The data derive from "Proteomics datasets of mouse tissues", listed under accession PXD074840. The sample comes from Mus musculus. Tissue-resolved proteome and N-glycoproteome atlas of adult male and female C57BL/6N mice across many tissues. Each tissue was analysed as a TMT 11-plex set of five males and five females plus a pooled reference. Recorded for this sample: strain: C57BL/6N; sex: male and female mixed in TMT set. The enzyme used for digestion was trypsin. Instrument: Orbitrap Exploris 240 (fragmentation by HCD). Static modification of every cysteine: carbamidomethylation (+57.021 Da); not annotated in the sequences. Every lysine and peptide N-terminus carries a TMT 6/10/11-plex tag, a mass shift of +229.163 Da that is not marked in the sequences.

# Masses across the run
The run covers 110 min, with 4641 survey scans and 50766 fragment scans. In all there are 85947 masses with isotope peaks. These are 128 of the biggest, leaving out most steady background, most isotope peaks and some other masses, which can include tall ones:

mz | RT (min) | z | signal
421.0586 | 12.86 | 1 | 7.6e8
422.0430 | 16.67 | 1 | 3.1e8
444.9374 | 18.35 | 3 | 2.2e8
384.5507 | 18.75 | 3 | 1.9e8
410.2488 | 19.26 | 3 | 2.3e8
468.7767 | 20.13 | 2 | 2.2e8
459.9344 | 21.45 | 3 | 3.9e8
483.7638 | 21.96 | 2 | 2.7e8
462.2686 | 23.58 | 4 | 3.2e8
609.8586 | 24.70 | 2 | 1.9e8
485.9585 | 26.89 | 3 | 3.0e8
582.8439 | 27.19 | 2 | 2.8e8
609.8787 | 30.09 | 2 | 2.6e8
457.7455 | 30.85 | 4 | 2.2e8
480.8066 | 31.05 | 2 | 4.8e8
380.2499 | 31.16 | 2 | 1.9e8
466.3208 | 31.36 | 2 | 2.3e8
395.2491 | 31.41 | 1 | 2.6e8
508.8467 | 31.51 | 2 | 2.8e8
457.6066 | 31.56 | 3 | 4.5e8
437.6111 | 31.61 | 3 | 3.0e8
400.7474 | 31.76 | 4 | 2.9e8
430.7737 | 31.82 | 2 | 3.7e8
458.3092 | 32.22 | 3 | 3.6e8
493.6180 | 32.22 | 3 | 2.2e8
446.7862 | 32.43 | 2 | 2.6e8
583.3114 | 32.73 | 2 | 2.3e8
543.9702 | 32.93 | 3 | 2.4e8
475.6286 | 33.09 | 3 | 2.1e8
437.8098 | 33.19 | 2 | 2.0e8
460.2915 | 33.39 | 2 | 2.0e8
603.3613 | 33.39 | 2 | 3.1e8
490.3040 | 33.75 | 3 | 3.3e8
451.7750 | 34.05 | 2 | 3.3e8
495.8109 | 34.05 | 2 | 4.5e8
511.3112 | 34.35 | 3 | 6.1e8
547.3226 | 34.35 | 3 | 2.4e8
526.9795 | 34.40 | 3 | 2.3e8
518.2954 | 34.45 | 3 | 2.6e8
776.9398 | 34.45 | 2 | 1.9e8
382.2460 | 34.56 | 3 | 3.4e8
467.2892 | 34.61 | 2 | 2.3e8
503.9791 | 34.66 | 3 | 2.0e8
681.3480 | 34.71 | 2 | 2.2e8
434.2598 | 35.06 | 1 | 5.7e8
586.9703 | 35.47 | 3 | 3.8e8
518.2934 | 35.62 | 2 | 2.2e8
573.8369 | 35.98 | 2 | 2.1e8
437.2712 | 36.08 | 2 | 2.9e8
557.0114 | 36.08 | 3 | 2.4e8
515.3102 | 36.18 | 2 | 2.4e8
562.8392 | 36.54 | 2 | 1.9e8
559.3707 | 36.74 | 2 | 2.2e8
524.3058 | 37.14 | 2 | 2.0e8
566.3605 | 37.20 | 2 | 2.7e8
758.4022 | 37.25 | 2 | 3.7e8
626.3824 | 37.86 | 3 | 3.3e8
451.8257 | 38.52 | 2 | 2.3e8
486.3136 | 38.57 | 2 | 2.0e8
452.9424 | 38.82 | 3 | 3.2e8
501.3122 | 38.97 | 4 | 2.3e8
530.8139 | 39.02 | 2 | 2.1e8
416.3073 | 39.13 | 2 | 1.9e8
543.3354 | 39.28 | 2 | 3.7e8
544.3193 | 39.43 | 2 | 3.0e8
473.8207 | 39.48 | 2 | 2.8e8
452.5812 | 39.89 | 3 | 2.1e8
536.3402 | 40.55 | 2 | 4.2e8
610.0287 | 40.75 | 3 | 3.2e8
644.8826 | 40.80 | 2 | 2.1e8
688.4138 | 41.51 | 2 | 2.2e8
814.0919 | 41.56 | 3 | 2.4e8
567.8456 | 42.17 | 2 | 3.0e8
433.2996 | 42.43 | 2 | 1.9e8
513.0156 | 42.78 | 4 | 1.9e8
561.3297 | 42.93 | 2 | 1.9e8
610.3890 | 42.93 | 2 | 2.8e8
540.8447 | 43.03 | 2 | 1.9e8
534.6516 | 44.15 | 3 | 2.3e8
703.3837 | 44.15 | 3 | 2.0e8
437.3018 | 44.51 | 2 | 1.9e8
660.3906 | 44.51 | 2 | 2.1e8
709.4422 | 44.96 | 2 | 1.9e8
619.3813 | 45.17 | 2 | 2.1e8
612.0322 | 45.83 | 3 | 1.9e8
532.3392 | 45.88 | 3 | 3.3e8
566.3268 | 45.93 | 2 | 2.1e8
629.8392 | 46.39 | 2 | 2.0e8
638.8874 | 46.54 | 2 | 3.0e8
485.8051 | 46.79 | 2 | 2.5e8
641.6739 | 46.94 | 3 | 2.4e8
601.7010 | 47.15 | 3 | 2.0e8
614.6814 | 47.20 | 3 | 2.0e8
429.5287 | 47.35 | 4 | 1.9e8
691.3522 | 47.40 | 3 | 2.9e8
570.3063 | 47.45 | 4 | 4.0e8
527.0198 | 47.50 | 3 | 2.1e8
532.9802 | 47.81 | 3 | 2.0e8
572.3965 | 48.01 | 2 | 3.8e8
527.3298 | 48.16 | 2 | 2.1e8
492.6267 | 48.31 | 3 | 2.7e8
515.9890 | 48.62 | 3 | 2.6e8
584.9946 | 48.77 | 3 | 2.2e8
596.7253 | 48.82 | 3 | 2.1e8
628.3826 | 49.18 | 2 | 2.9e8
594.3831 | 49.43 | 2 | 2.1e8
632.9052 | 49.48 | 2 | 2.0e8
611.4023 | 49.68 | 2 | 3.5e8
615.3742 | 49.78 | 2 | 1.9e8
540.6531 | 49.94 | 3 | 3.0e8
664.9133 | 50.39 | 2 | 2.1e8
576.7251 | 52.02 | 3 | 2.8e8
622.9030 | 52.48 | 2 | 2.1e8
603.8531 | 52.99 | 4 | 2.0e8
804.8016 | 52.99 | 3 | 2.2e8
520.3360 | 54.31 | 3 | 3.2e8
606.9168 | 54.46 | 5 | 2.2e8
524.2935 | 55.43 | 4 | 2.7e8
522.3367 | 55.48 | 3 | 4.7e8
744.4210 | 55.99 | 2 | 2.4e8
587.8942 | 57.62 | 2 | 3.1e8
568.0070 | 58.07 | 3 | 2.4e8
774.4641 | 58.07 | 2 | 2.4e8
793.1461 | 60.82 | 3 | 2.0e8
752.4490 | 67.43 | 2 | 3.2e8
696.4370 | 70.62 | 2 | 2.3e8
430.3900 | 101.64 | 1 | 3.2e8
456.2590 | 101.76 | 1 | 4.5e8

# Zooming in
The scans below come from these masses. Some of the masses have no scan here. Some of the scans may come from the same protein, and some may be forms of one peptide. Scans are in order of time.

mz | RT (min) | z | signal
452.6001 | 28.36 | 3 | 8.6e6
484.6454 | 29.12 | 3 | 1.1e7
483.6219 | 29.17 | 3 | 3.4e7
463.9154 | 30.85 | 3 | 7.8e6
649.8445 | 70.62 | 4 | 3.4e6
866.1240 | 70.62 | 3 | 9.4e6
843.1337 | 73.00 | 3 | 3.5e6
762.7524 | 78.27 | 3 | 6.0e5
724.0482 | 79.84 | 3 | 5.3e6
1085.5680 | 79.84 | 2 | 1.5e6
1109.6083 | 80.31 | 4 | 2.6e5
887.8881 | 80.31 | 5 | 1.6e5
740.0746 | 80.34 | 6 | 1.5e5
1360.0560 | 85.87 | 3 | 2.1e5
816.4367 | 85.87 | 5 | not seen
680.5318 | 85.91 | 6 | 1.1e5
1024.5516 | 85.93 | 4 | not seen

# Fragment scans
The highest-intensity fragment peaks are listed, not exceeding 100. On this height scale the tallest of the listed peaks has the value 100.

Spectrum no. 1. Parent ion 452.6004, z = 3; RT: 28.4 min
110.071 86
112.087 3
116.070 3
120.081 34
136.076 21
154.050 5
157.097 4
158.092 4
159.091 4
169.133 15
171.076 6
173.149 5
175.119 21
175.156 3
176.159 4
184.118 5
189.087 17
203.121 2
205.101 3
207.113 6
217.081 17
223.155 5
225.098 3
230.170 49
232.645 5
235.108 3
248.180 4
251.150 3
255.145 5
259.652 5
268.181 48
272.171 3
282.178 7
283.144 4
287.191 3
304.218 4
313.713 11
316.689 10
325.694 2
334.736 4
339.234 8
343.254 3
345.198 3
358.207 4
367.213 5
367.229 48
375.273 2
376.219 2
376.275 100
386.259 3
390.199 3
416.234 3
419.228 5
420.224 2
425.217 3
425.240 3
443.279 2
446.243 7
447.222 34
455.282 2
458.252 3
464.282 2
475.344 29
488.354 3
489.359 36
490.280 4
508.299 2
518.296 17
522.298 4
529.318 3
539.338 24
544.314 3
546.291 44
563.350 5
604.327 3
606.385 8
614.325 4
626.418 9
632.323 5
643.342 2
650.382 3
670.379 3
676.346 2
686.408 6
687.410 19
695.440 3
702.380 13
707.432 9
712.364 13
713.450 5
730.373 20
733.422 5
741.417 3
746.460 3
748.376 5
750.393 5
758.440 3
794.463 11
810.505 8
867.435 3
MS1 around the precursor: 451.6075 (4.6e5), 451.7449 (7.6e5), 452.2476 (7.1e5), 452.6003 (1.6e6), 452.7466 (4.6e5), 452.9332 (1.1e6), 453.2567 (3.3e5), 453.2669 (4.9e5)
Peak annotations: {"imm(H)": 110.071, "cleaved tag": 230.170, "b1": 287.191, "y3++": 313.713, "y1": 376.275, "a2": 419.228, "b6-H2O++": 425.217, "b2": 447.222, "y2": 489.359, "a3": 518.296, "b3": 546.291, "y3": 626.418, "b4": 643.342, "y4-H2O": 695.440, "a5": 702.380, "b5-H2O": 712.364, "y4": 713.450, "b5": 730.373, "y5": 810.505, "b6": 867.435}
Call: GCVPSHIK (very strong, 99%)
Source protein: Thioredoxin reductase 2, mitochondrial (Txnrd2, Q9JLT4)

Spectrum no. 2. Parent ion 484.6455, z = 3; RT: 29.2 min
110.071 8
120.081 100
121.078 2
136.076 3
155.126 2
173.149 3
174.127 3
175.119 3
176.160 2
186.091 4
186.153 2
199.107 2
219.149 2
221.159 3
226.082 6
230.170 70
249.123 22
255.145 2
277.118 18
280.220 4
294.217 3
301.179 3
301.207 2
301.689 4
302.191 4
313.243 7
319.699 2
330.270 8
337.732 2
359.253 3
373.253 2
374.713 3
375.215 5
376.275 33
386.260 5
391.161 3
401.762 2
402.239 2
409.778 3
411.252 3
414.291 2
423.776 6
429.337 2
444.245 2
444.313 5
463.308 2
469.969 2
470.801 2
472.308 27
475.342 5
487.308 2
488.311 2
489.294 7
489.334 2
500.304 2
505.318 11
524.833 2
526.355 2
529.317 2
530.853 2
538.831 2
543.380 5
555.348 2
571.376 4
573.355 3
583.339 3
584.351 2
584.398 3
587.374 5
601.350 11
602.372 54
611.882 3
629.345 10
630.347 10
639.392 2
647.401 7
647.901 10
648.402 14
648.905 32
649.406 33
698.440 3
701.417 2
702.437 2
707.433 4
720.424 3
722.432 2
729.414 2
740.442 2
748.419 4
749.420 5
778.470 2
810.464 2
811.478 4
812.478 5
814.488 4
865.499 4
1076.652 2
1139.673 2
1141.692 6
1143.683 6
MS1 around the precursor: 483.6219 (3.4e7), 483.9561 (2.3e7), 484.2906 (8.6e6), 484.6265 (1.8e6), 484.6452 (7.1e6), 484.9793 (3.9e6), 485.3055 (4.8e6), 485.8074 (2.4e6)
Peak annotations: {"cleaved tag": 230.170, "b1++": 294.217, "b2++": 337.732, "y1-NH3": 359.253, "b3++": 373.253, "y1": 376.275, "b4++": 423.776, "y2": 475.342, "b5++": 489.294, "b6++": 538.831, "y4": 707.433, "y5": 778.470, "y6": 865.499, "b6": 1076.652}
Call: KSATMVK (strong, 90%)
Source protein: Peroxisomal acyl-coenzyme A oxidase 1 (Acox1, Q9R0H0)

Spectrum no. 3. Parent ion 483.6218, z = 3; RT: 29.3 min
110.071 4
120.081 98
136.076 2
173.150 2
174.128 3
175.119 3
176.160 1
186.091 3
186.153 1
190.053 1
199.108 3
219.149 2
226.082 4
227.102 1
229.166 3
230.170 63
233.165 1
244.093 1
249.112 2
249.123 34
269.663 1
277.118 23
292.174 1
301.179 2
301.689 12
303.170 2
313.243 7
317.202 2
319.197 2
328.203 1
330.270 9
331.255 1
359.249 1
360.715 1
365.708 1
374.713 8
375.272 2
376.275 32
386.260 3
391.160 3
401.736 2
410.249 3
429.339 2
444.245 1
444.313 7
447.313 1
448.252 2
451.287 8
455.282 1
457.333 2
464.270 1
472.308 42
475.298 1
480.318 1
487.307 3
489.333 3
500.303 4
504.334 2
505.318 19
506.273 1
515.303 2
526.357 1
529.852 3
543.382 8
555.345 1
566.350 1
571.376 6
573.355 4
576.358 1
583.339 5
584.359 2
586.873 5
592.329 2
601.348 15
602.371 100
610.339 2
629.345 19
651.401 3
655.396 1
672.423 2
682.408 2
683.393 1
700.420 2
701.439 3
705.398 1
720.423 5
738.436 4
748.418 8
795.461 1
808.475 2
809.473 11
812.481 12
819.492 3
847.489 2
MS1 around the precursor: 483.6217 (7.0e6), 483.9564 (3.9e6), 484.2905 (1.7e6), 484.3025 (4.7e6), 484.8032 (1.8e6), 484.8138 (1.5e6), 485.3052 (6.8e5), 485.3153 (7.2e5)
Peak annotations: {"imm(F)": 120.081, "y1": 175.119, "cleaved tag": 230.170, "b1": 317.202, "b3": 487.307, "y6": 701.439, "a5": 720.423, "b5": 748.418}
Call: SAVFNGSILRR (weak, 45%) or anything else (weak, 55%)
Source protein: Breast cancer type 1 susceptibility protein homolog (Brca1, P48754), if the peptide is right

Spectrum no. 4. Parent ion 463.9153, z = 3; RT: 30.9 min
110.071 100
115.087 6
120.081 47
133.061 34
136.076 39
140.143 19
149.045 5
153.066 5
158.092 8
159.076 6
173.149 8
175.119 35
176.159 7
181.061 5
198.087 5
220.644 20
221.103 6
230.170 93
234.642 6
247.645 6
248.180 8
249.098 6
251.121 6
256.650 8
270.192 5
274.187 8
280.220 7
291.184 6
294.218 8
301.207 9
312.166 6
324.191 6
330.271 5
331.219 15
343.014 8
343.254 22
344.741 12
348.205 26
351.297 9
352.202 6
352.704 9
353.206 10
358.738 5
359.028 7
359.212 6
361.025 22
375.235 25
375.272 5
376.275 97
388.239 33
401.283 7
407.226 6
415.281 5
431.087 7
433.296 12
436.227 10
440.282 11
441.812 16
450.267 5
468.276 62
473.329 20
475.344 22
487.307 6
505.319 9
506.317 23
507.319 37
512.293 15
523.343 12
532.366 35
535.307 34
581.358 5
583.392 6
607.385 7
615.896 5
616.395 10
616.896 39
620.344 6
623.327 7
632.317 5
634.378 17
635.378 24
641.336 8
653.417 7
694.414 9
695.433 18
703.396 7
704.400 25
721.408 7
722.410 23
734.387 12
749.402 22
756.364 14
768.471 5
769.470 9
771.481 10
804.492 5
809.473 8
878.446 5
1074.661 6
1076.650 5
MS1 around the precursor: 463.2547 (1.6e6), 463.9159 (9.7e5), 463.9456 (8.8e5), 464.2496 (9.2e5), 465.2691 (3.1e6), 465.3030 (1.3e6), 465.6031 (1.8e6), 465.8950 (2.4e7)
Peak annotations: {"imm(H)": 110.071, "imm(F)": 120.081, "y1-NH3": 158.092, "y1": 175.119, "cleaved tag": 230.170, "y4-H2O++": 247.645, "y4++": 256.650, "y2": 274.187, "b1": 301.207, "y5-H2O++": 312.166, "y3": 375.235, "b2": 388.239, "y4": 512.293, "b3": 535.307, "y5-H2O": 623.327, "b4": 634.378, "y5": 641.336, "a5": 721.408, "b5": 749.402, "y6": 756.364, "b6": 878.446}
Call: ASFVDEHTVR (very strong, 99%)
Source protein: Thioredoxin reductase 2, mitochondrial (Txnrd2, Q9JLT4)

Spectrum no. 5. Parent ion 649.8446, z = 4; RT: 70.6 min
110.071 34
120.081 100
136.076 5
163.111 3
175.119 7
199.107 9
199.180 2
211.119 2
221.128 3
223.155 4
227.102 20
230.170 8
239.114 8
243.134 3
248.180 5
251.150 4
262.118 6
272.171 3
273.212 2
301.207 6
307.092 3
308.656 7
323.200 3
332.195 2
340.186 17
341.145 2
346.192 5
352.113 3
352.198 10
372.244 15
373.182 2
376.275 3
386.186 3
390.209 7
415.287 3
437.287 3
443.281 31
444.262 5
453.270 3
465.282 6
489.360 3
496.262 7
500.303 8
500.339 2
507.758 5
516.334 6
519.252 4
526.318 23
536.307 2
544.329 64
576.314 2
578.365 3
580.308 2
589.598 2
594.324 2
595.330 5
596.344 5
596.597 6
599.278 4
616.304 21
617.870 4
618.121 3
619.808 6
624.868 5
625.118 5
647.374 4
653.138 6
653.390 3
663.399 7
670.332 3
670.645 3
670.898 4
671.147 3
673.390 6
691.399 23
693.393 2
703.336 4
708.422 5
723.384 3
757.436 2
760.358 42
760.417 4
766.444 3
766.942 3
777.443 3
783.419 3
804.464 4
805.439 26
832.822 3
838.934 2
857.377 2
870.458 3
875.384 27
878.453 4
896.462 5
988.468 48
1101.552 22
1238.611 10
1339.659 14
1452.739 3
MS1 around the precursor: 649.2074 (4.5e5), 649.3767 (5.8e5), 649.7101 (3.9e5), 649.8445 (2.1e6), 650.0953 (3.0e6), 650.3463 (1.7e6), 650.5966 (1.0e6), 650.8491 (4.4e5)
Peak annotations: {"imm(H)": 110.071, "imm(F)": 120.081, "y1": 175.119, "internal PE-CO": 199.107, "internal TH-CO": 211.119, "internal HI-CO": 223.155, "internal PE": 227.102, "cleaved tag": 230.170, "internal TH": 239.114, "internal EL": 243.134, "internal HI": 251.150, "internal FN": 262.118, "a1": 273.212, "b1": 301.207, "y5++": 308.656, "internal PEL": 340.186, "internal NPE": 341.145, "internal ITH": 352.198, "b2": 372.244, "y3-NH3": 373.182, "y3": 390.209, "a3": 415.287, "b3": 443.281, "internal PELI": 453.270, "internal LITH": 465.282, "a4": 516.334, "y4": 519.252, "b4-H2O": 526.318, "b4": 544.329, "y5-NH3": 599.278, "y5": 616.304, "y11++": 619.808, "a5": 663.399, "y12++": 670.332, "b5-H2O": 673.390, "b5": 691.399, "y6": 703.336, "y7": 760.358, "a6": 777.443, "y14++": 783.419, "b6": 805.439, "y15-H2O++": 838.934, "y8-H2O": 857.377, "y8": 875.384, "y16++": 896.462, "y9": 988.468, "y10": 1101.552, "y11": 1238.611, "y12": 1339.659, "y13": 1452.739}
Call: AAATFNPELITHILDGSPENTR (very strong, 99%)
Source protein: Peroxisomal acyl-coenzyme A oxidase 1 (Acox1, Q9R0H0)

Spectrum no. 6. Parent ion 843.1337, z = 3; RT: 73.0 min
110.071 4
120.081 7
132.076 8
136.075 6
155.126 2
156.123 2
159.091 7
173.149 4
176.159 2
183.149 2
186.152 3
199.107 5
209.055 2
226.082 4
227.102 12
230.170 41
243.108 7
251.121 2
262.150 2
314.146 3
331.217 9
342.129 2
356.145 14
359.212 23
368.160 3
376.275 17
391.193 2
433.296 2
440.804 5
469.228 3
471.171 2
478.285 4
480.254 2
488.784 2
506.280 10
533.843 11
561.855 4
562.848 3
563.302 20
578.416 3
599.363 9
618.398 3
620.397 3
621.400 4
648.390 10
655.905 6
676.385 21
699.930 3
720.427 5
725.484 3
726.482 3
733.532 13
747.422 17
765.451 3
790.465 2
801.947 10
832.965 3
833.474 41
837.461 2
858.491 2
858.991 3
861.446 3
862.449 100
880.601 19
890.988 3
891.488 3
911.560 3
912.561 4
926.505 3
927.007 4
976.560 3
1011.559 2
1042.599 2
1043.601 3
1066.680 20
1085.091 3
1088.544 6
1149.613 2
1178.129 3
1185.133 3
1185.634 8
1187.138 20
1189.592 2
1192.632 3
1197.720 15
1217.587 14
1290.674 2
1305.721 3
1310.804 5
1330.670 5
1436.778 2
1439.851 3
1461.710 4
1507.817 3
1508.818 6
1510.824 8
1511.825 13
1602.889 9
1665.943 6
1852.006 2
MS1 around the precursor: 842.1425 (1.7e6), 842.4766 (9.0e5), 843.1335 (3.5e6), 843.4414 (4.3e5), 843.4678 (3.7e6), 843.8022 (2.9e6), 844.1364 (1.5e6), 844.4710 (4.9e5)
Peak annotations: {"imm(F)": 120.081, "imm(W)": 159.091, "internal PE-CO": 199.107, "internal PE": 227.102, "cleaved tag": 230.170, "a1": 331.217, "internal DPE": 342.129, "internal PEE": 356.145, "b1": 359.212, "y1": 376.275, "y3++": 440.804, "internal PEEI": 469.228, "internal DPEE": 471.171, "a2": 478.285, "b2": 506.280, "y4++": 533.843, "b3": 563.302, "y5++": 599.363, "a4": 648.390, "y6++": 655.905, "b4": 676.385, "y7++": 720.427, "y2": 733.532, "b5": 747.422, "y9++": 833.474, "p-NH3+++": 837.461, "b6": 862.449, "y3": 880.601, "y10++": 890.988, "y10++ M+1": 891.488, "y11++": 926.505, "y11++ M+1": 927.007, "y13++": 1011.559, "y4": 1066.680, "y14++": 1085.091, "b8": 1088.544, "a9": 1189.592, "y5": 1197.720, "b9": 1217.587, "y6": 1310.804, "b10": 1330.670, "y7": 1439.851, "b11": 1461.710, "y9": 1665.943, "y11": 1852.006}
Call: EFGIADPEEIMWFKK (very strong, 99%)
Source protein: Peroxisomal acyl-coenzyme A oxidase 1 (Acox1, Q9R0H0)

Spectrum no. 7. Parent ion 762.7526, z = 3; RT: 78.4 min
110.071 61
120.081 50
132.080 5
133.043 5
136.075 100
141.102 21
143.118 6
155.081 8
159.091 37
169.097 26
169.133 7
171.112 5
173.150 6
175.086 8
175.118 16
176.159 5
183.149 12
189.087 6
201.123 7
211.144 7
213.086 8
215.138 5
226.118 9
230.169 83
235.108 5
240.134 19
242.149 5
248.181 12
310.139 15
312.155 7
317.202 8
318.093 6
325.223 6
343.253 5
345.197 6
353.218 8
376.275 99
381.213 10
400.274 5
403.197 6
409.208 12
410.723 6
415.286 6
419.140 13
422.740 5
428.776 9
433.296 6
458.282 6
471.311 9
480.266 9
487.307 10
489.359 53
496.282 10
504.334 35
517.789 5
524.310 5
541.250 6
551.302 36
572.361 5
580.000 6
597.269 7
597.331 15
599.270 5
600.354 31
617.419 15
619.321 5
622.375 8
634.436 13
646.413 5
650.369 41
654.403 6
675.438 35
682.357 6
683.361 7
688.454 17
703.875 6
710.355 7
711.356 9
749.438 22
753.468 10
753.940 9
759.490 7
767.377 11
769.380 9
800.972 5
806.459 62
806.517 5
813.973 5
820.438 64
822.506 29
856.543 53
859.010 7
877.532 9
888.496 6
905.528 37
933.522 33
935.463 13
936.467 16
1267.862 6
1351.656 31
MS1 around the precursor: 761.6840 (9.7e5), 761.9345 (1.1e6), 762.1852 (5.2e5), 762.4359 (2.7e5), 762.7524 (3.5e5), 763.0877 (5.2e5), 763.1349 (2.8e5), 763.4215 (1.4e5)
Peak annotations: {"imm(F)": 120.081, "imm(Y)": 136.075, "imm(W)": 159.091, "cleaved tag": 230.169, "internal SDD": 318.093, "y1": 376.275, "internal TSDD": 419.140, "b3": 471.311, "y2": 489.359, "a4": 572.361, "b4": 600.354, "y3": 675.438, "b6": 820.438, "y4": 822.506, "b7": 933.522, "b11": 1351.656}
Call: GALEYGITSDDIFWLK (very strong, 99%)
Source protein: Thioredoxin reductase 2, mitochondrial (Txnrd2, Q9JLT4)
Another precursor seems to contribute: SYAVVGVPPDVMGIGPAYAIPAALQK, charge 4, m/z 761.43; its peaks: b2 480.266, y2 504.334, b3 551.302, y3 617.419, b4 650.369, y4 688.454, b5 749.438, y5 759.490, b6 806.459, y6 856.543, b7 905.528

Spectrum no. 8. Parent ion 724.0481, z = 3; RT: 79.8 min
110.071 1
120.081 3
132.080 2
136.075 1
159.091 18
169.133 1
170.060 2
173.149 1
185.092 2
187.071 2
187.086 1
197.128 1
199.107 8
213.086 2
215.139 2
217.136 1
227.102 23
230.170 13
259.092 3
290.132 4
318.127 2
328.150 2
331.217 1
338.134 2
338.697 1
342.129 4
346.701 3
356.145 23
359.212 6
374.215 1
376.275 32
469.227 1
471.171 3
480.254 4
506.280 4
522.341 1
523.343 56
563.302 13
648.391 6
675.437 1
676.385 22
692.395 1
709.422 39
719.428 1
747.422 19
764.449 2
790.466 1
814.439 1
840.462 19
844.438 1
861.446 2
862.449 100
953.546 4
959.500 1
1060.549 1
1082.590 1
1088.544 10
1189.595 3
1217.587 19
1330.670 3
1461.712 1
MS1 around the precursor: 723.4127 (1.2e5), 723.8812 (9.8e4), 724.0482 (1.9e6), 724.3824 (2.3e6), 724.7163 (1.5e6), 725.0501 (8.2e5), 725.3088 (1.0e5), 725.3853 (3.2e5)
Relative to scan 6, the neutral mass is about 357.26 Da lighter. Recurring here: that scan's b4, b5, b6, b8, b9, b10, b11 and y1. Moved by the same mass: that scan's y3 to 523.343 (y2 here), y4 to 709.422 (y3 here), y5 to 840.462 (y4 here), y6 to 953.546 (y5 here), y7 to 1082.590 (y6 here).
Peak annotations: {"imm(F)": 120.081, "imm(W)": 159.091, "internal DP-CO": 185.092, "internal AD": 187.071, "internal PE-CO": 199.107, "internal DP": 213.086, "internal PE": 227.102, "cleaved tag": 230.170, "internal EE": 259.092, "internal MW-CO": 290.132, "internal MW": 318.127, "a1": 331.217, "internal PEE-H2O": 338.134, "internal DPE": 342.129, "y3-NH3++": 346.701, "internal PEE": 356.145, "b1": 359.212, "y1": 376.275, "internal PEEI": 469.227, "internal DPEE": 471.171, "b2": 506.280, "y2": 523.343, "b3": 563.302, "a4": 648.391, "b4": 676.385, "y3-NH3": 692.395, "y3": 709.422, "a5": 719.428, "b5": 747.422, "y4": 840.462, "b6-H2O": 844.438, "b6": 862.449, "y5": 953.546, "b7": 959.500, "a8": 1060.549, "y6": 1082.590, "b8": 1088.544, "a9": 1189.595, "b9": 1217.587, "b10": 1330.670, "b11": 1461.712}
Call: EFGIADPEEIMWFK (very strong, 99%)
Source protein: Peroxisomal acyl-coenzyme A oxidase 1 (Acox1, Q9R0H0)

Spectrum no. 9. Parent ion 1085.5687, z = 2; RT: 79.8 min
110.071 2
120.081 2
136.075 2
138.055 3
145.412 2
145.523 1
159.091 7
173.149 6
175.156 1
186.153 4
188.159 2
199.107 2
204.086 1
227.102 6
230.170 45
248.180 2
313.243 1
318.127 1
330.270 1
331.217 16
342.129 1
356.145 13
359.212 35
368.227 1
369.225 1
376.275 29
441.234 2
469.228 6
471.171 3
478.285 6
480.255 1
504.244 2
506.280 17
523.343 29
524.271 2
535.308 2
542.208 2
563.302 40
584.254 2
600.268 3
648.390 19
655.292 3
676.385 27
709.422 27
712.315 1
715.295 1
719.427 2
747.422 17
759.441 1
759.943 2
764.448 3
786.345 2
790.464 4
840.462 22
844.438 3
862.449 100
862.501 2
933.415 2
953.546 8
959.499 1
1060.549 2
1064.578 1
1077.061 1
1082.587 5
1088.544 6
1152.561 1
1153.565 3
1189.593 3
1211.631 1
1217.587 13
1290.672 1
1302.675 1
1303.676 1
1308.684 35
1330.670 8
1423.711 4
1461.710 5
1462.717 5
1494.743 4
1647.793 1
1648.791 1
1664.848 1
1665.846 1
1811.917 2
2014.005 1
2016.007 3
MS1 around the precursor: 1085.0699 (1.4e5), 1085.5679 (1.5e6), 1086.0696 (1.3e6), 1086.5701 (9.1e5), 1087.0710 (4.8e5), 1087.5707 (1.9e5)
The same neutral mass as scan 8, at another charge and at about the same time. Shared peaks include scan 8's b10, b11, y1, y2, y3, y4, y5 and y6.
Peak annotations: {"imm(F)": 120.081, "imm(W)": 159.091, "internal PE-CO": 199.107, "internal PE": 227.102, "cleaved tag": 230.170, "internal MW": 318.127, "a1": 331.217, "internal DPE": 342.129, "internal PEE": 356.145, "b1": 359.212, "y1": 376.275, "internal PEEI": 469.228, "internal DPEE": 471.171, "a2": 478.285, "b2": 506.280, "y2": 523.343, "a3": 535.308, "b3": 563.302, "internal PEEIM": 600.268, "a4": 648.390, "b4": 676.385, "y3": 709.422, "a5": 719.427, "b5": 747.422, "internal PEEIMW": 786.345, "y4": 840.462, "b6-H2O": 844.438, "b6": 862.449, "y5": 953.546, "b7": 959.499, "a8": 1060.549, "y6-H2O": 1064.578, "p-NH3++": 1077.061, "y6": 1082.587, "b8": 1088.544, "a9": 1189.593, "y7": 1211.631, "b9": 1217.587, "y8-H2O": 1290.672, "a10": 1302.675, "a10 M+1": 1303.676, "y8": 1308.684, "b10": 1330.670, "y9": 1423.711, "b11": 1461.710, "b11 M+1": 1462.717, "y10": 1494.743, "b12": 1647.793, "b12 M+1": 1648.791, "y12": 1664.848, "y12 M+1": 1665.846, "y13": 1811.917}
Call: EFGIADPEEIMWFK (very strong, 99%)
Source protein: Peroxisomal acyl-coenzyme A oxidase 1 (Acox1, Q9R0H0)

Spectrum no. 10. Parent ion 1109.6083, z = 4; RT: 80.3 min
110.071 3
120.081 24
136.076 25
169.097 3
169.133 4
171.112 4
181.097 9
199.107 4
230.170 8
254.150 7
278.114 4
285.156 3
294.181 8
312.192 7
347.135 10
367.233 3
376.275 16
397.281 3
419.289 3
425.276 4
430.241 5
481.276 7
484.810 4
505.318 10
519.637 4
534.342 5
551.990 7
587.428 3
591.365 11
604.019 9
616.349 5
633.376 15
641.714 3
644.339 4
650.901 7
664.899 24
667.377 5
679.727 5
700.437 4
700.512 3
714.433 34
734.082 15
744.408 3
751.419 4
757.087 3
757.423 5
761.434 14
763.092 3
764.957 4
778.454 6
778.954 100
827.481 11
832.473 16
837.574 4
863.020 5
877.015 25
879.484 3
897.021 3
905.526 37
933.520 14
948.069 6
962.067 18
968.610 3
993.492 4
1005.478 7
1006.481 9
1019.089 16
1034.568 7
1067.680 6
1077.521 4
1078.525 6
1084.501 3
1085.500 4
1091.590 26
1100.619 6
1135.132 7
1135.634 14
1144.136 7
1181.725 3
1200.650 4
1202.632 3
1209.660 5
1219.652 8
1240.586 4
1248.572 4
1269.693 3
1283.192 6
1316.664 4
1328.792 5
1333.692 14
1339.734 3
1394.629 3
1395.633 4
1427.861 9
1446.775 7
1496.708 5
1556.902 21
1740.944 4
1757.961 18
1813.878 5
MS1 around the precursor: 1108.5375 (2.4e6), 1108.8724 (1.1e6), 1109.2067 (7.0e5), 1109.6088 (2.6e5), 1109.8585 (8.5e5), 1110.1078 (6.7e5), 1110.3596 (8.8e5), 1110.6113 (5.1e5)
Peak annotations: {"imm(H)": 110.071, "imm(F)": 120.081, "imm(Y)": 136.076, "internal GL": 171.112, "internal PT-H2O": 181.097, "internal PT": 199.107, "cleaved tag": 230.170, "internal PVG": 254.150, "internal NY": 278.114, "internal GLN": 285.156, "internal IPT-H2O": 294.181, "internal IPT": 312.192, "internal PVGL": 367.233, "y1": 376.275, "b3++": 419.289, "internal IPTL": 425.276, "internal PVGLN": 481.276, "b4++": 484.810, "y2": 505.318, "b9+++": 519.637, "b5++": 534.342, "b10+++": 551.990, "b1": 587.428, "b6++": 591.365, "b12+++": 604.019, "y3-NH3": 616.349, "y3": 633.376, "b13+++": 641.714, "internal PVGLNY": 644.339, "b7++": 664.899, "internal PTLLNQ": 667.377, "b14+++": 679.727, "b2": 700.512, "b8++": 714.433, "b15+++": 734.082, "y4-NH3": 744.408, "y4": 761.434, "b16+++": 763.092, "b9++": 778.954, "b10++": 827.481, "y5": 832.473, "b3": 837.574, "b11++": 877.015, "y14++": 879.484, "b12-NH3++": 897.021, "b12++": 905.526, "y6": 933.520, "b13++": 962.067, "b4": 968.610, "b14++": 1019.089, "y7": 1034.568, "b5": 1067.680, "y8": 1091.590, "b15++": 1100.619, "b16-H2O++": 1135.132, "b16-NH3++": 1135.634, "b16++": 1144.136, "b6": 1181.725, "b17-H2O++": 1200.650, "b17++": 1209.660, "y9": 1219.652, "b18++": 1283.192, "y10-NH3": 1316.664, "b7": 1328.792, "y10": 1333.692, "b19++": 1339.734, "b8": 1427.861, "y11": 1446.775, "b9": 1556.902, "y14-NH3": 1740.944, "y14": 1757.961}
Call: KLHMVNFVEPVGLNYSMFIPTLLNQGTTAQQEK (very strong, 99%)
Source protein: Peroxisomal acyl-coenzyme A oxidase 1 (Acox1, Q9R0H0)

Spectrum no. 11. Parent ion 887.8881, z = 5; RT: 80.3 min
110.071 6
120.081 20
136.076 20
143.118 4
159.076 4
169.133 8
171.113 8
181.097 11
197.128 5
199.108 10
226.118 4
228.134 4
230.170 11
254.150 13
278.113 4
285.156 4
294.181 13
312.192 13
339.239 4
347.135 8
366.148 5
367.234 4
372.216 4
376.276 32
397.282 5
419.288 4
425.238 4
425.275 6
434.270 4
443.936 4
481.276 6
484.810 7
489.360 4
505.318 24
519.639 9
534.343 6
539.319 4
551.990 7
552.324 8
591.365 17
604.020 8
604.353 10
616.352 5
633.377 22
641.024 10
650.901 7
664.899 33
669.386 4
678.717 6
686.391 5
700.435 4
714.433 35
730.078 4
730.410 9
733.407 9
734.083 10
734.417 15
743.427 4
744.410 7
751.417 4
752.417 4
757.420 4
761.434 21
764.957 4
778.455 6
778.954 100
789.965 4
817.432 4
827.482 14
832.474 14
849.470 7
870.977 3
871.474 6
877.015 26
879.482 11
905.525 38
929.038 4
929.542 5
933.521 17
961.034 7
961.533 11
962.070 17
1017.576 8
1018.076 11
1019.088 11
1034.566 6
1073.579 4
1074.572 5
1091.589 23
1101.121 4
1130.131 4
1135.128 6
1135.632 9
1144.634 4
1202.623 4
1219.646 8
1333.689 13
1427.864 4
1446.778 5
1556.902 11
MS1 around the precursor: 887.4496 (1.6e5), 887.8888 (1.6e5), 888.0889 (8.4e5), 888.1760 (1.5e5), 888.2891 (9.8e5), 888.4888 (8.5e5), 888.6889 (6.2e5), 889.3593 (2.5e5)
The same neutral mass as scan 10, in a different charge state and at about the same time. Recurring here: scan 10's y5, y6, y7, y8, y9, y10, y11 and y14++.
Peak annotations: {"imm(H)": 110.071, "imm(F)": 120.081, "imm(Y)": 136.076, "internal GL-CO": 143.118, "internal GT": 159.076, "internal PV-CO": 169.133, "internal GL": 171.113, "internal PT-H2O": 181.097, "internal PV": 197.128, "internal PT": 199.108, "internal LN": 228.134, "cleaved tag": 230.170, "internal PVG": 254.150, "internal NY": 278.113, "internal GLN": 285.156, "internal IPT-H2O": 294.181, "internal IPT": 312.192, "internal SMF": 366.148, "internal PVGL": 367.234, "y4-H2O++": 372.216, "y1": 376.276, "b3++": 419.288, "internal VEPV": 425.238, "internal IPTL": 425.275, "internal PVGLN": 481.276, "b4++": 484.810, "y2": 505.318, "b9+++": 519.639, "b5++": 534.343, "internal PTLLN": 539.319, "b10+++": 551.990, "b10+++ M+1": 552.324, "b6++": 591.365, "b12+++": 604.020, "b12+++ M+1": 604.353, "y3-NH3": 616.352, "y3": 633.377, "b7++": 664.899, "b8++": 714.433, "b15+++": 734.083, "b15+++ M+1": 734.417, "y4-H2O": 743.427, "y4-NH3": 744.410, "y4": 761.434, "b9++": 778.954, "b10++": 827.482, "y5": 832.474, "y14-NH3++": 870.977, "y14-NH3++ M+1": 871.474, "b11++": 877.015, "y14++": 879.482, "b12++": 905.525, "y6": 933.521, "b13++": 962.070, "b14++": 1019.088, "y7": 1034.566, "y8-H2O": 1073.579, "y8-NH3": 1074.572, "y8": 1091.589, "b16-H2O++": 1135.128, "b16-NH3++": 1135.632, "y9-NH3": 1202.623, "y9": 1219.646, "y10": 1333.689, "b8": 1427.864, "y11": 1446.778, "b9": 1556.902}
Call: KLHMVNFVEPVGLNYSMFIPTLLNQGTTAQQEK (very strong, 99%)
Source protein: Peroxisomal acyl-coenzyme A oxidase 1 (Acox1, Q9R0H0)

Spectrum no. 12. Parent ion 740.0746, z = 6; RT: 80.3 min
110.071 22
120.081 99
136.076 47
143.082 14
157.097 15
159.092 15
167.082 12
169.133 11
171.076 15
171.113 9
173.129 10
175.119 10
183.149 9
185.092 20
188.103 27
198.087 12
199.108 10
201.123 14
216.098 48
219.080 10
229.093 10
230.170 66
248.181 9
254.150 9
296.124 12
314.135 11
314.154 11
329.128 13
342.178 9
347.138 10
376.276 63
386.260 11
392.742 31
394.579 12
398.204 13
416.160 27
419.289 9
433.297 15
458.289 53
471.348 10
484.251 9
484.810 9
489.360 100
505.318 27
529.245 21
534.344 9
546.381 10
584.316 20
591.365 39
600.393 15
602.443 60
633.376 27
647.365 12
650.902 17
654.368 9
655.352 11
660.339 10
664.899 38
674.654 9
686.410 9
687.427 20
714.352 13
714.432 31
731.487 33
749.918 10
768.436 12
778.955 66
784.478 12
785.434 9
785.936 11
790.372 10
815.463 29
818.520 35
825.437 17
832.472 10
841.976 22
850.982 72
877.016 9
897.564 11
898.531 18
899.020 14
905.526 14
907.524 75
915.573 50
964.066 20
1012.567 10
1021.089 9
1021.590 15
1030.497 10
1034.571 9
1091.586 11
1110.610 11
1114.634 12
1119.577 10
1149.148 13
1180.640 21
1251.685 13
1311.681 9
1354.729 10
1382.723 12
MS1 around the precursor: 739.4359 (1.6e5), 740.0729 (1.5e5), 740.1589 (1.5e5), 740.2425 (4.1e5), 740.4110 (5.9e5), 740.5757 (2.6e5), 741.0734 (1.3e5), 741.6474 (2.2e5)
Same neutral mass as scan 10, in a different charge state and at about the same time. Recurring here: scan 10's b11++, b12++, y1, y2, y3, y5, y7 and y8.
Peak annotations: {"imm(H)": 110.071, "imm(F)": 120.081, "imm(Y)": 136.076, "cleaved tag": 230.170, "internal PVG": 254.150, "y1": 376.276, "b6+++": 394.579, "b3++": 419.289, "b4++": 484.810, "y2": 505.318, "b5++": 534.344, "b6++": 591.365, "y3": 633.376, "b7++": 664.899, "b8++": 714.432, "b9++": 778.955, "y5": 832.472, "b11++": 877.016, "b12++": 905.526, "y7": 1034.571, "y8": 1091.586, "y23-H2O++": 1382.723}
Call: KLHMVNFVEPVGLNYSMFIPTLLNQGTTAQQEK (strong, 90%)
Source protein: Peroxisomal acyl-coenzyme A oxidase 1 (Acox1, Q9R0H0)

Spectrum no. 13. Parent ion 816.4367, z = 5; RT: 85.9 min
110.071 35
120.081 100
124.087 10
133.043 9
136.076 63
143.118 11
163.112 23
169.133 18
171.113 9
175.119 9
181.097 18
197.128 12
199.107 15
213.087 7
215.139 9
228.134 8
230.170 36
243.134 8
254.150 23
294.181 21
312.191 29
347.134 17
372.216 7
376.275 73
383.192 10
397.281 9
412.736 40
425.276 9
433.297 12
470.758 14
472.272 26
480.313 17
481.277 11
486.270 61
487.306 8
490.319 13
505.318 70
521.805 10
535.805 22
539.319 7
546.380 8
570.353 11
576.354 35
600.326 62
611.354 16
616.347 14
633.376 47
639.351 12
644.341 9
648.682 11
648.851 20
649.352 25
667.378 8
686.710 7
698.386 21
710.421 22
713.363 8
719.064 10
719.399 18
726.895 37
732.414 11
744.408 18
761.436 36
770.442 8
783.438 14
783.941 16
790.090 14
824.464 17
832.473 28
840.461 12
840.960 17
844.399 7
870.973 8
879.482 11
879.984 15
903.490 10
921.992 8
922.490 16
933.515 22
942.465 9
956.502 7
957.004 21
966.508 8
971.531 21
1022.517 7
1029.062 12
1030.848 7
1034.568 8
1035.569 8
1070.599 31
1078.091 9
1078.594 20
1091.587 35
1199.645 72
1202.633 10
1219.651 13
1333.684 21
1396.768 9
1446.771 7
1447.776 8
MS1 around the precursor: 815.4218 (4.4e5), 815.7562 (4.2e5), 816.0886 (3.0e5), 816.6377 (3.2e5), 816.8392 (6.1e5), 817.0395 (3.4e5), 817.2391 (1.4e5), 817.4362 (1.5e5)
Relative to scan 12, the neutral mass is about 357.26 Da lighter. Recurring here: that scan's y1, y2, y3, y5, y7 and y8. Moved by the same mass, divided by the ion's charge: scan 12's b6++ to 412.736 (b5++ here), b7++ to 486.270 (b6++ here), b8++ to 535.805 (b7++ here), b9++ to 600.326 (b8++ here), b11++ to 698.386 (b10++ here).
Peak annotations: {"imm(H)": 110.071, "imm(F)": 120.081, "imm(Y)": 136.076, "internal GL-CO": 143.118, "internal PV-CO": 169.133, "internal GL": 171.113, "internal PT-H2O": 181.097, "internal PV": 197.128, "internal PT": 199.107, "internal TL": 215.139, "internal LN": 228.134, "cleaved tag": 230.170, "internal PVG": 254.150, "internal IPT-H2O": 294.181, "internal IPT": 312.191, "y4-H2O++": 372.216, "y1": 376.275, "internal EPVG": 383.192, "b5++": 412.736, "internal IPTL": 425.276, "b2": 480.313, "internal PVGLN": 481.277, "b6++": 486.270, "y2-H2O": 487.306, "y2": 505.318, "b7++": 535.805, "internal PTLLN": 539.319, "b8++": 600.326, "b3": 611.354, "y3-NH3": 616.347, "y3": 633.376, "internal PVGLNY": 644.341, "b9++": 648.851, "b9++ M+1": 649.352, "internal PTLLNQ": 667.378, "b10++": 698.386, "b4": 710.421, "b11++": 726.895, "y4-NH3": 744.408, "y4": 761.436, "b12++": 783.438, "b12++ M+1": 783.941, "b5": 824.464, "y5": 832.473, "b13++": 840.461, "b13++ M+1": 840.960, "y14-NH3++": 870.973, "y14++": 879.482, "y14++ M+1": 879.984, "b14++": 921.992, "b14++ M+1": 922.490, "y6": 933.515, "b15-H2O++": 956.502, "b6": 971.531, "b16-NH3++": 1022.517, "y7": 1034.568, "y7 M+1": 1035.569, "b7": 1070.599, "y8": 1091.587, "b8": 1199.645, "y9": 1219.651, "y10": 1333.684, "y11": 1446.771, "y11 M+1": 1447.776}
Call: LHMVNFVEPVGLNYSMFIPTLLNQGTTAQQEK (very strong, 99%)
Source protein: Peroxisomal acyl-coenzyme A oxidase 1 (Acox1, Q9R0H0)

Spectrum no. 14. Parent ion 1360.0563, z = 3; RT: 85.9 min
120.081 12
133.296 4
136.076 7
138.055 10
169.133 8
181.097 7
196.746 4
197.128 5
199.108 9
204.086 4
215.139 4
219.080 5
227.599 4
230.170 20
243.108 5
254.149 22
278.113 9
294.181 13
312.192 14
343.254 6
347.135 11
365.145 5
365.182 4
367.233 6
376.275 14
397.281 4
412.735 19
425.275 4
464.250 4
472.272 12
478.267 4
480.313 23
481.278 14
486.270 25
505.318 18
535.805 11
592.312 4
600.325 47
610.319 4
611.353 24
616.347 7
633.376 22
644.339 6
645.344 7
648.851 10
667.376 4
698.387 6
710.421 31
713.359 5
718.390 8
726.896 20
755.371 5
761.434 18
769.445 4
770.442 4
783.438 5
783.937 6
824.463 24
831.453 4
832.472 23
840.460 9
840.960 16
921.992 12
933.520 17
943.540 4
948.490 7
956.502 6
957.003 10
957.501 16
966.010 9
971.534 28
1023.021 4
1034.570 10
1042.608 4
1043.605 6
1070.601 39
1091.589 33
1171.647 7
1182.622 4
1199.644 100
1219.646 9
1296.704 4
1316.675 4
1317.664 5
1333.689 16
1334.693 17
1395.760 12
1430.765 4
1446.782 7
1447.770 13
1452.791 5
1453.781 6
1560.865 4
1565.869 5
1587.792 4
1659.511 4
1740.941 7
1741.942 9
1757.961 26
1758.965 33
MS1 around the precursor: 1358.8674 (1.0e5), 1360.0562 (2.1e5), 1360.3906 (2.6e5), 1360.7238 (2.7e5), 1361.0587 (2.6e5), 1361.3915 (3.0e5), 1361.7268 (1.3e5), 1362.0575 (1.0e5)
The same neutral mass as scan 13, in a different charge state and at about the same time. The peaks in common include scan 13's y4, y5, y6, y7, y8, y9, y10 and y11.
Peak annotations: {"imm(F)": 120.081, "imm(Y)": 136.076, "internal PV-CO": 169.133, "internal PT-H2O": 181.097, "internal PV": 197.128, "internal PT": 199.108, "internal TL": 215.139, "internal SM": 219.080, "cleaved tag": 230.170, "internal NQ": 243.108, "internal PVG": 254.149, "internal NY": 278.113, "internal IPT-H2O": 294.181, "internal IPT": 312.192, "b1": 343.254, "internal NYS-H2O": 347.135, "internal NYS": 365.145, "internal PVGL": 367.233, "y1": 376.275, "b5++": 412.735, "internal IPTL": 425.275, "b2": 480.313, "internal PVGLN": 481.278, "b6++": 486.270, "y2": 505.318, "b7++": 535.805, "b8++": 600.325, "b3": 611.353, "y3-NH3": 616.347, "y3": 633.376, "internal PVGLNY": 644.339, "b9++": 648.851, "internal PTLLNQ": 667.376, "b10++": 698.387, "b4": 710.421, "b11-NH3++": 718.390, "b11++": 726.896, "y4": 761.434, "b12++": 783.438, "b12++ M+1": 783.937, "b5": 824.463, "b13-H2O++": 831.453, "y5": 832.472, "b13++": 840.460, "b13++ M+1": 840.960, "b14++": 921.992, "y6": 933.520, "a6": 943.540, "b15-H2O++": 956.502, "b15-H2O++ M+1": 957.003, "b15-H2O++ M+2": 957.501, "b6": 971.534, "y7": 1034.570, "a7": 1042.608, "b7": 1070.601, "y8": 1091.589, "a8": 1171.647, "b8-NH3": 1182.622, "b8": 1199.644, "y9": 1219.646, "b9": 1296.704, "y10": 1333.689, "y10 M+1": 1334.693, "b10": 1395.760, "y11": 1446.782, "b11": 1452.791, "b12": 1565.869, "y14-NH3": 1740.941, "y14-NH3 M+1": 1741.942, "y14": 1757.961, "y14 M+1": 1758.965}
Call: LHMVNFVEPVGLNYSMFIPTLLNQGTTAQQEK (very strong, 99%)
Source protein: Peroxisomal acyl-coenzyme A oxidase 1 (Acox1, Q9R0H0)

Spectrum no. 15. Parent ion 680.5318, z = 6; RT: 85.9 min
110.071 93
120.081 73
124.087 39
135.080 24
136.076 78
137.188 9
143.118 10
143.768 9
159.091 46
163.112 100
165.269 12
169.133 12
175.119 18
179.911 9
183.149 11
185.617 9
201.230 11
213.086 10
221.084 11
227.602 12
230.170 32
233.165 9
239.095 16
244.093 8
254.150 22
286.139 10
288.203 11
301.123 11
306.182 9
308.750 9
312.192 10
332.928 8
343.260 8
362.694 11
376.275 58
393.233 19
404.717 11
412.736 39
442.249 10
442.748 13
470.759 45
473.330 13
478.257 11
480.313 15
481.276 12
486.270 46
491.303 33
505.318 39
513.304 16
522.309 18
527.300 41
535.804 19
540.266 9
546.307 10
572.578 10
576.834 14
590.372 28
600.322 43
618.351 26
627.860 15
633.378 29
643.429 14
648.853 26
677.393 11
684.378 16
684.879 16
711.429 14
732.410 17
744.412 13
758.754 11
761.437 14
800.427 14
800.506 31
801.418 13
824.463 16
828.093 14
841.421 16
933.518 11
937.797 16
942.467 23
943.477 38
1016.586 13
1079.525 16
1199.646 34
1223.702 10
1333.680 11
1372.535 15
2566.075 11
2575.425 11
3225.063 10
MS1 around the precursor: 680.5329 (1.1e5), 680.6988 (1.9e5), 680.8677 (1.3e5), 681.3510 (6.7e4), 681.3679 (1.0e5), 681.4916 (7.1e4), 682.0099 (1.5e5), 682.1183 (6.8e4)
The same neutral mass as scan 13, at another charge and at about the same time. Recurring here: scan 13's b8++, b9++, y1, y2, y3, y4, y6 and y10.
Peak annotations: {"imm(H)": 110.071, "imm(F)": 120.081, "imm(Y)": 136.076, "cleaved tag": 230.170, "internal PVG": 254.150, "b3++": 306.182, "internal IPT": 312.192, "b1": 343.260, "y1": 376.275, "b5++": 412.736, "b2": 480.313, "internal PVGLN": 481.276, "b6++": 486.270, "y2": 505.318, "b7-NH3++": 527.300, "b7++": 535.804, "y8++": 546.307, "b8++": 600.322, "y3": 633.378, "b9++": 648.853, "y4-NH3": 744.412, "y4": 761.437, "b5": 824.463, "y6": 933.518, "b8": 1199.646, "y10": 1333.680}
Call: LHMVNFVEPVGLNYSMFIPTLLNQGTTAQQEK (strong, 90%)
Source protein: Peroxisomal acyl-coenzyme A oxidase 1 (Acox1, Q9R0H0)

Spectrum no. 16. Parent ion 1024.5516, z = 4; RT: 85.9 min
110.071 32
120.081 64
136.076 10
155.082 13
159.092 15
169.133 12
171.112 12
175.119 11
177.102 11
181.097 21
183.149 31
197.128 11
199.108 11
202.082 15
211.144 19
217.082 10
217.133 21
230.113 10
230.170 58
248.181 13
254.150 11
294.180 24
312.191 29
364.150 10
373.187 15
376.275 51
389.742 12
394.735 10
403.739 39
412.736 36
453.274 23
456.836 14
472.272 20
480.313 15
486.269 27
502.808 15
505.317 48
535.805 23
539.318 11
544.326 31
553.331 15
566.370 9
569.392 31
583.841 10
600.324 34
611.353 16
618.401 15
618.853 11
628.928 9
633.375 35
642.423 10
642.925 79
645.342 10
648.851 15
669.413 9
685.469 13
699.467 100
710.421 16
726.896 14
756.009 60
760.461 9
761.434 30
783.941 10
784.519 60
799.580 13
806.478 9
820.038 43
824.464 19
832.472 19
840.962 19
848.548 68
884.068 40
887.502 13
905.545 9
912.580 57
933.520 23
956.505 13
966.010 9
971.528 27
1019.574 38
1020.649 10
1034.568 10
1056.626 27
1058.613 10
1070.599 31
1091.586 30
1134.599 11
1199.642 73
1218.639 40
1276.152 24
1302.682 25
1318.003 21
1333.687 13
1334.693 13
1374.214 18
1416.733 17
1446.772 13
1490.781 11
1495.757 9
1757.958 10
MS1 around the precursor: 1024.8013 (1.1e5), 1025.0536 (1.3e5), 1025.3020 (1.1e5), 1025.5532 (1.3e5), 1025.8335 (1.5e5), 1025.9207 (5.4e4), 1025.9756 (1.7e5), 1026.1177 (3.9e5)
Peak annotations: {"imm(H)": 110.071, "imm(F)": 120.081, "imm(Y)": 136.076, "cleaved tag": 230.170, "internal PVG": 254.150, "internal IPT-H2O": 294.180, "internal IPT": 312.191, "y1": 376.275, "b5++": 412.736, "b2": 480.313, "b6++": 486.269, "y2": 505.317, "b7++": 535.805, "internal PTLLN": 539.318, "b8++": 600.324, "b3": 611.353, "y3": 633.375, "b9++": 648.851, "b4": 710.421, "b11++": 726.896, "y4": 761.434, "b5": 824.464, "y5": 832.472, "y6": 933.520, "b6": 971.528, "y7": 1034.568, "b7": 1070.599, "y8": 1091.586, "b8": 1199.642, "y10": 1333.687, "y10 M+1": 1334.693, "y11": 1446.772, "y14": 1757.958}
Call: LHMVNFVEPVGLN[Deamidated]YSM[Oxidation]FIPTLLNQGTTAQQEK (weak, 50%) or LHMVNFVEPVGLNYSM[Oxidation]FIPTLLNQGTTAQQEK picked at isotope +1 (weak, 40%)
Source protein: Peroxisomal acyl-coenzyme A oxidase 1 (Acox1, Q9R0H0)

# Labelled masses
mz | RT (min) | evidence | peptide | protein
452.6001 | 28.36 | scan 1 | GCVPSHIK | Txnrd2
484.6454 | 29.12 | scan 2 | KSATMVK | Acox1
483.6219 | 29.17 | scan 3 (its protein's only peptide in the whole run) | SAVFNGSILRR (only a guess) | Brca1, if the peptide is right (rests on one peptide)
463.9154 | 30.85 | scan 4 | ASFVDEHTVR | Txnrd2
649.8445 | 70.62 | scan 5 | AAATFNPELITHILDGSPENTR | Acox1
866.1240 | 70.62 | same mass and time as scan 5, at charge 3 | AAATFNPELITHILDGSPENTR | Acox1
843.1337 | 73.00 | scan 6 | EFGIADPEEIMWFKK | Acox1
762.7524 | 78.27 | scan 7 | GALEYGITSDDIFWLK | Txnrd2
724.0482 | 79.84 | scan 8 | EFGIADPEEIMWFK | Acox1
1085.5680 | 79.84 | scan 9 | EFGIADPEEIMWFK | Acox1
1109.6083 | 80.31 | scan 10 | KLHMVNFVEPVGLNYSMFIPTLLNQGTTAQQEK | Acox1
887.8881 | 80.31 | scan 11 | KLHMVNFVEPVGLNYSMFIPTLLNQGTTAQQEK | Acox1
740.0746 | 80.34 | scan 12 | KLHMVNFVEPVGLNYSMFIPTLLNQGTTAQQEK | Acox1
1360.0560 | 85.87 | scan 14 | LHMVNFVEPVGLNYSMFIPTLLNQGTTAQQEK | Acox1
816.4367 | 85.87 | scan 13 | LHMVNFVEPVGLNYSMFIPTLLNQGTTAQQEK | Acox1
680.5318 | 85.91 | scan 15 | LHMVNFVEPVGLNYSMFIPTLLNQGTTAQQEK | Acox1
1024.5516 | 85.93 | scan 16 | LHMVNFVEPVGLN[Deamidated]YSM[Oxidation]FIPTLLNQGTTAQQEK (uncertain) | Acox1

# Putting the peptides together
- Scans 1, 4 and 7: 3 peptides of Thioredoxin reductase 2, mitochondrial (Txnrd2, Q9JLT4). These scans cover residues 159-168, 200-215 and 278-285 of its 524 residues.
- Scans 2, 5, 6, 8, 9, 10, 11, 12, 13, 14, 15 and 16: 6 peptides of Peroxisomal acyl-coenzyme A oxidase 1 (Acox1, Q9R0H0). These scans cover residues 10-31, 66-72 and 76-122 of its 661 residues.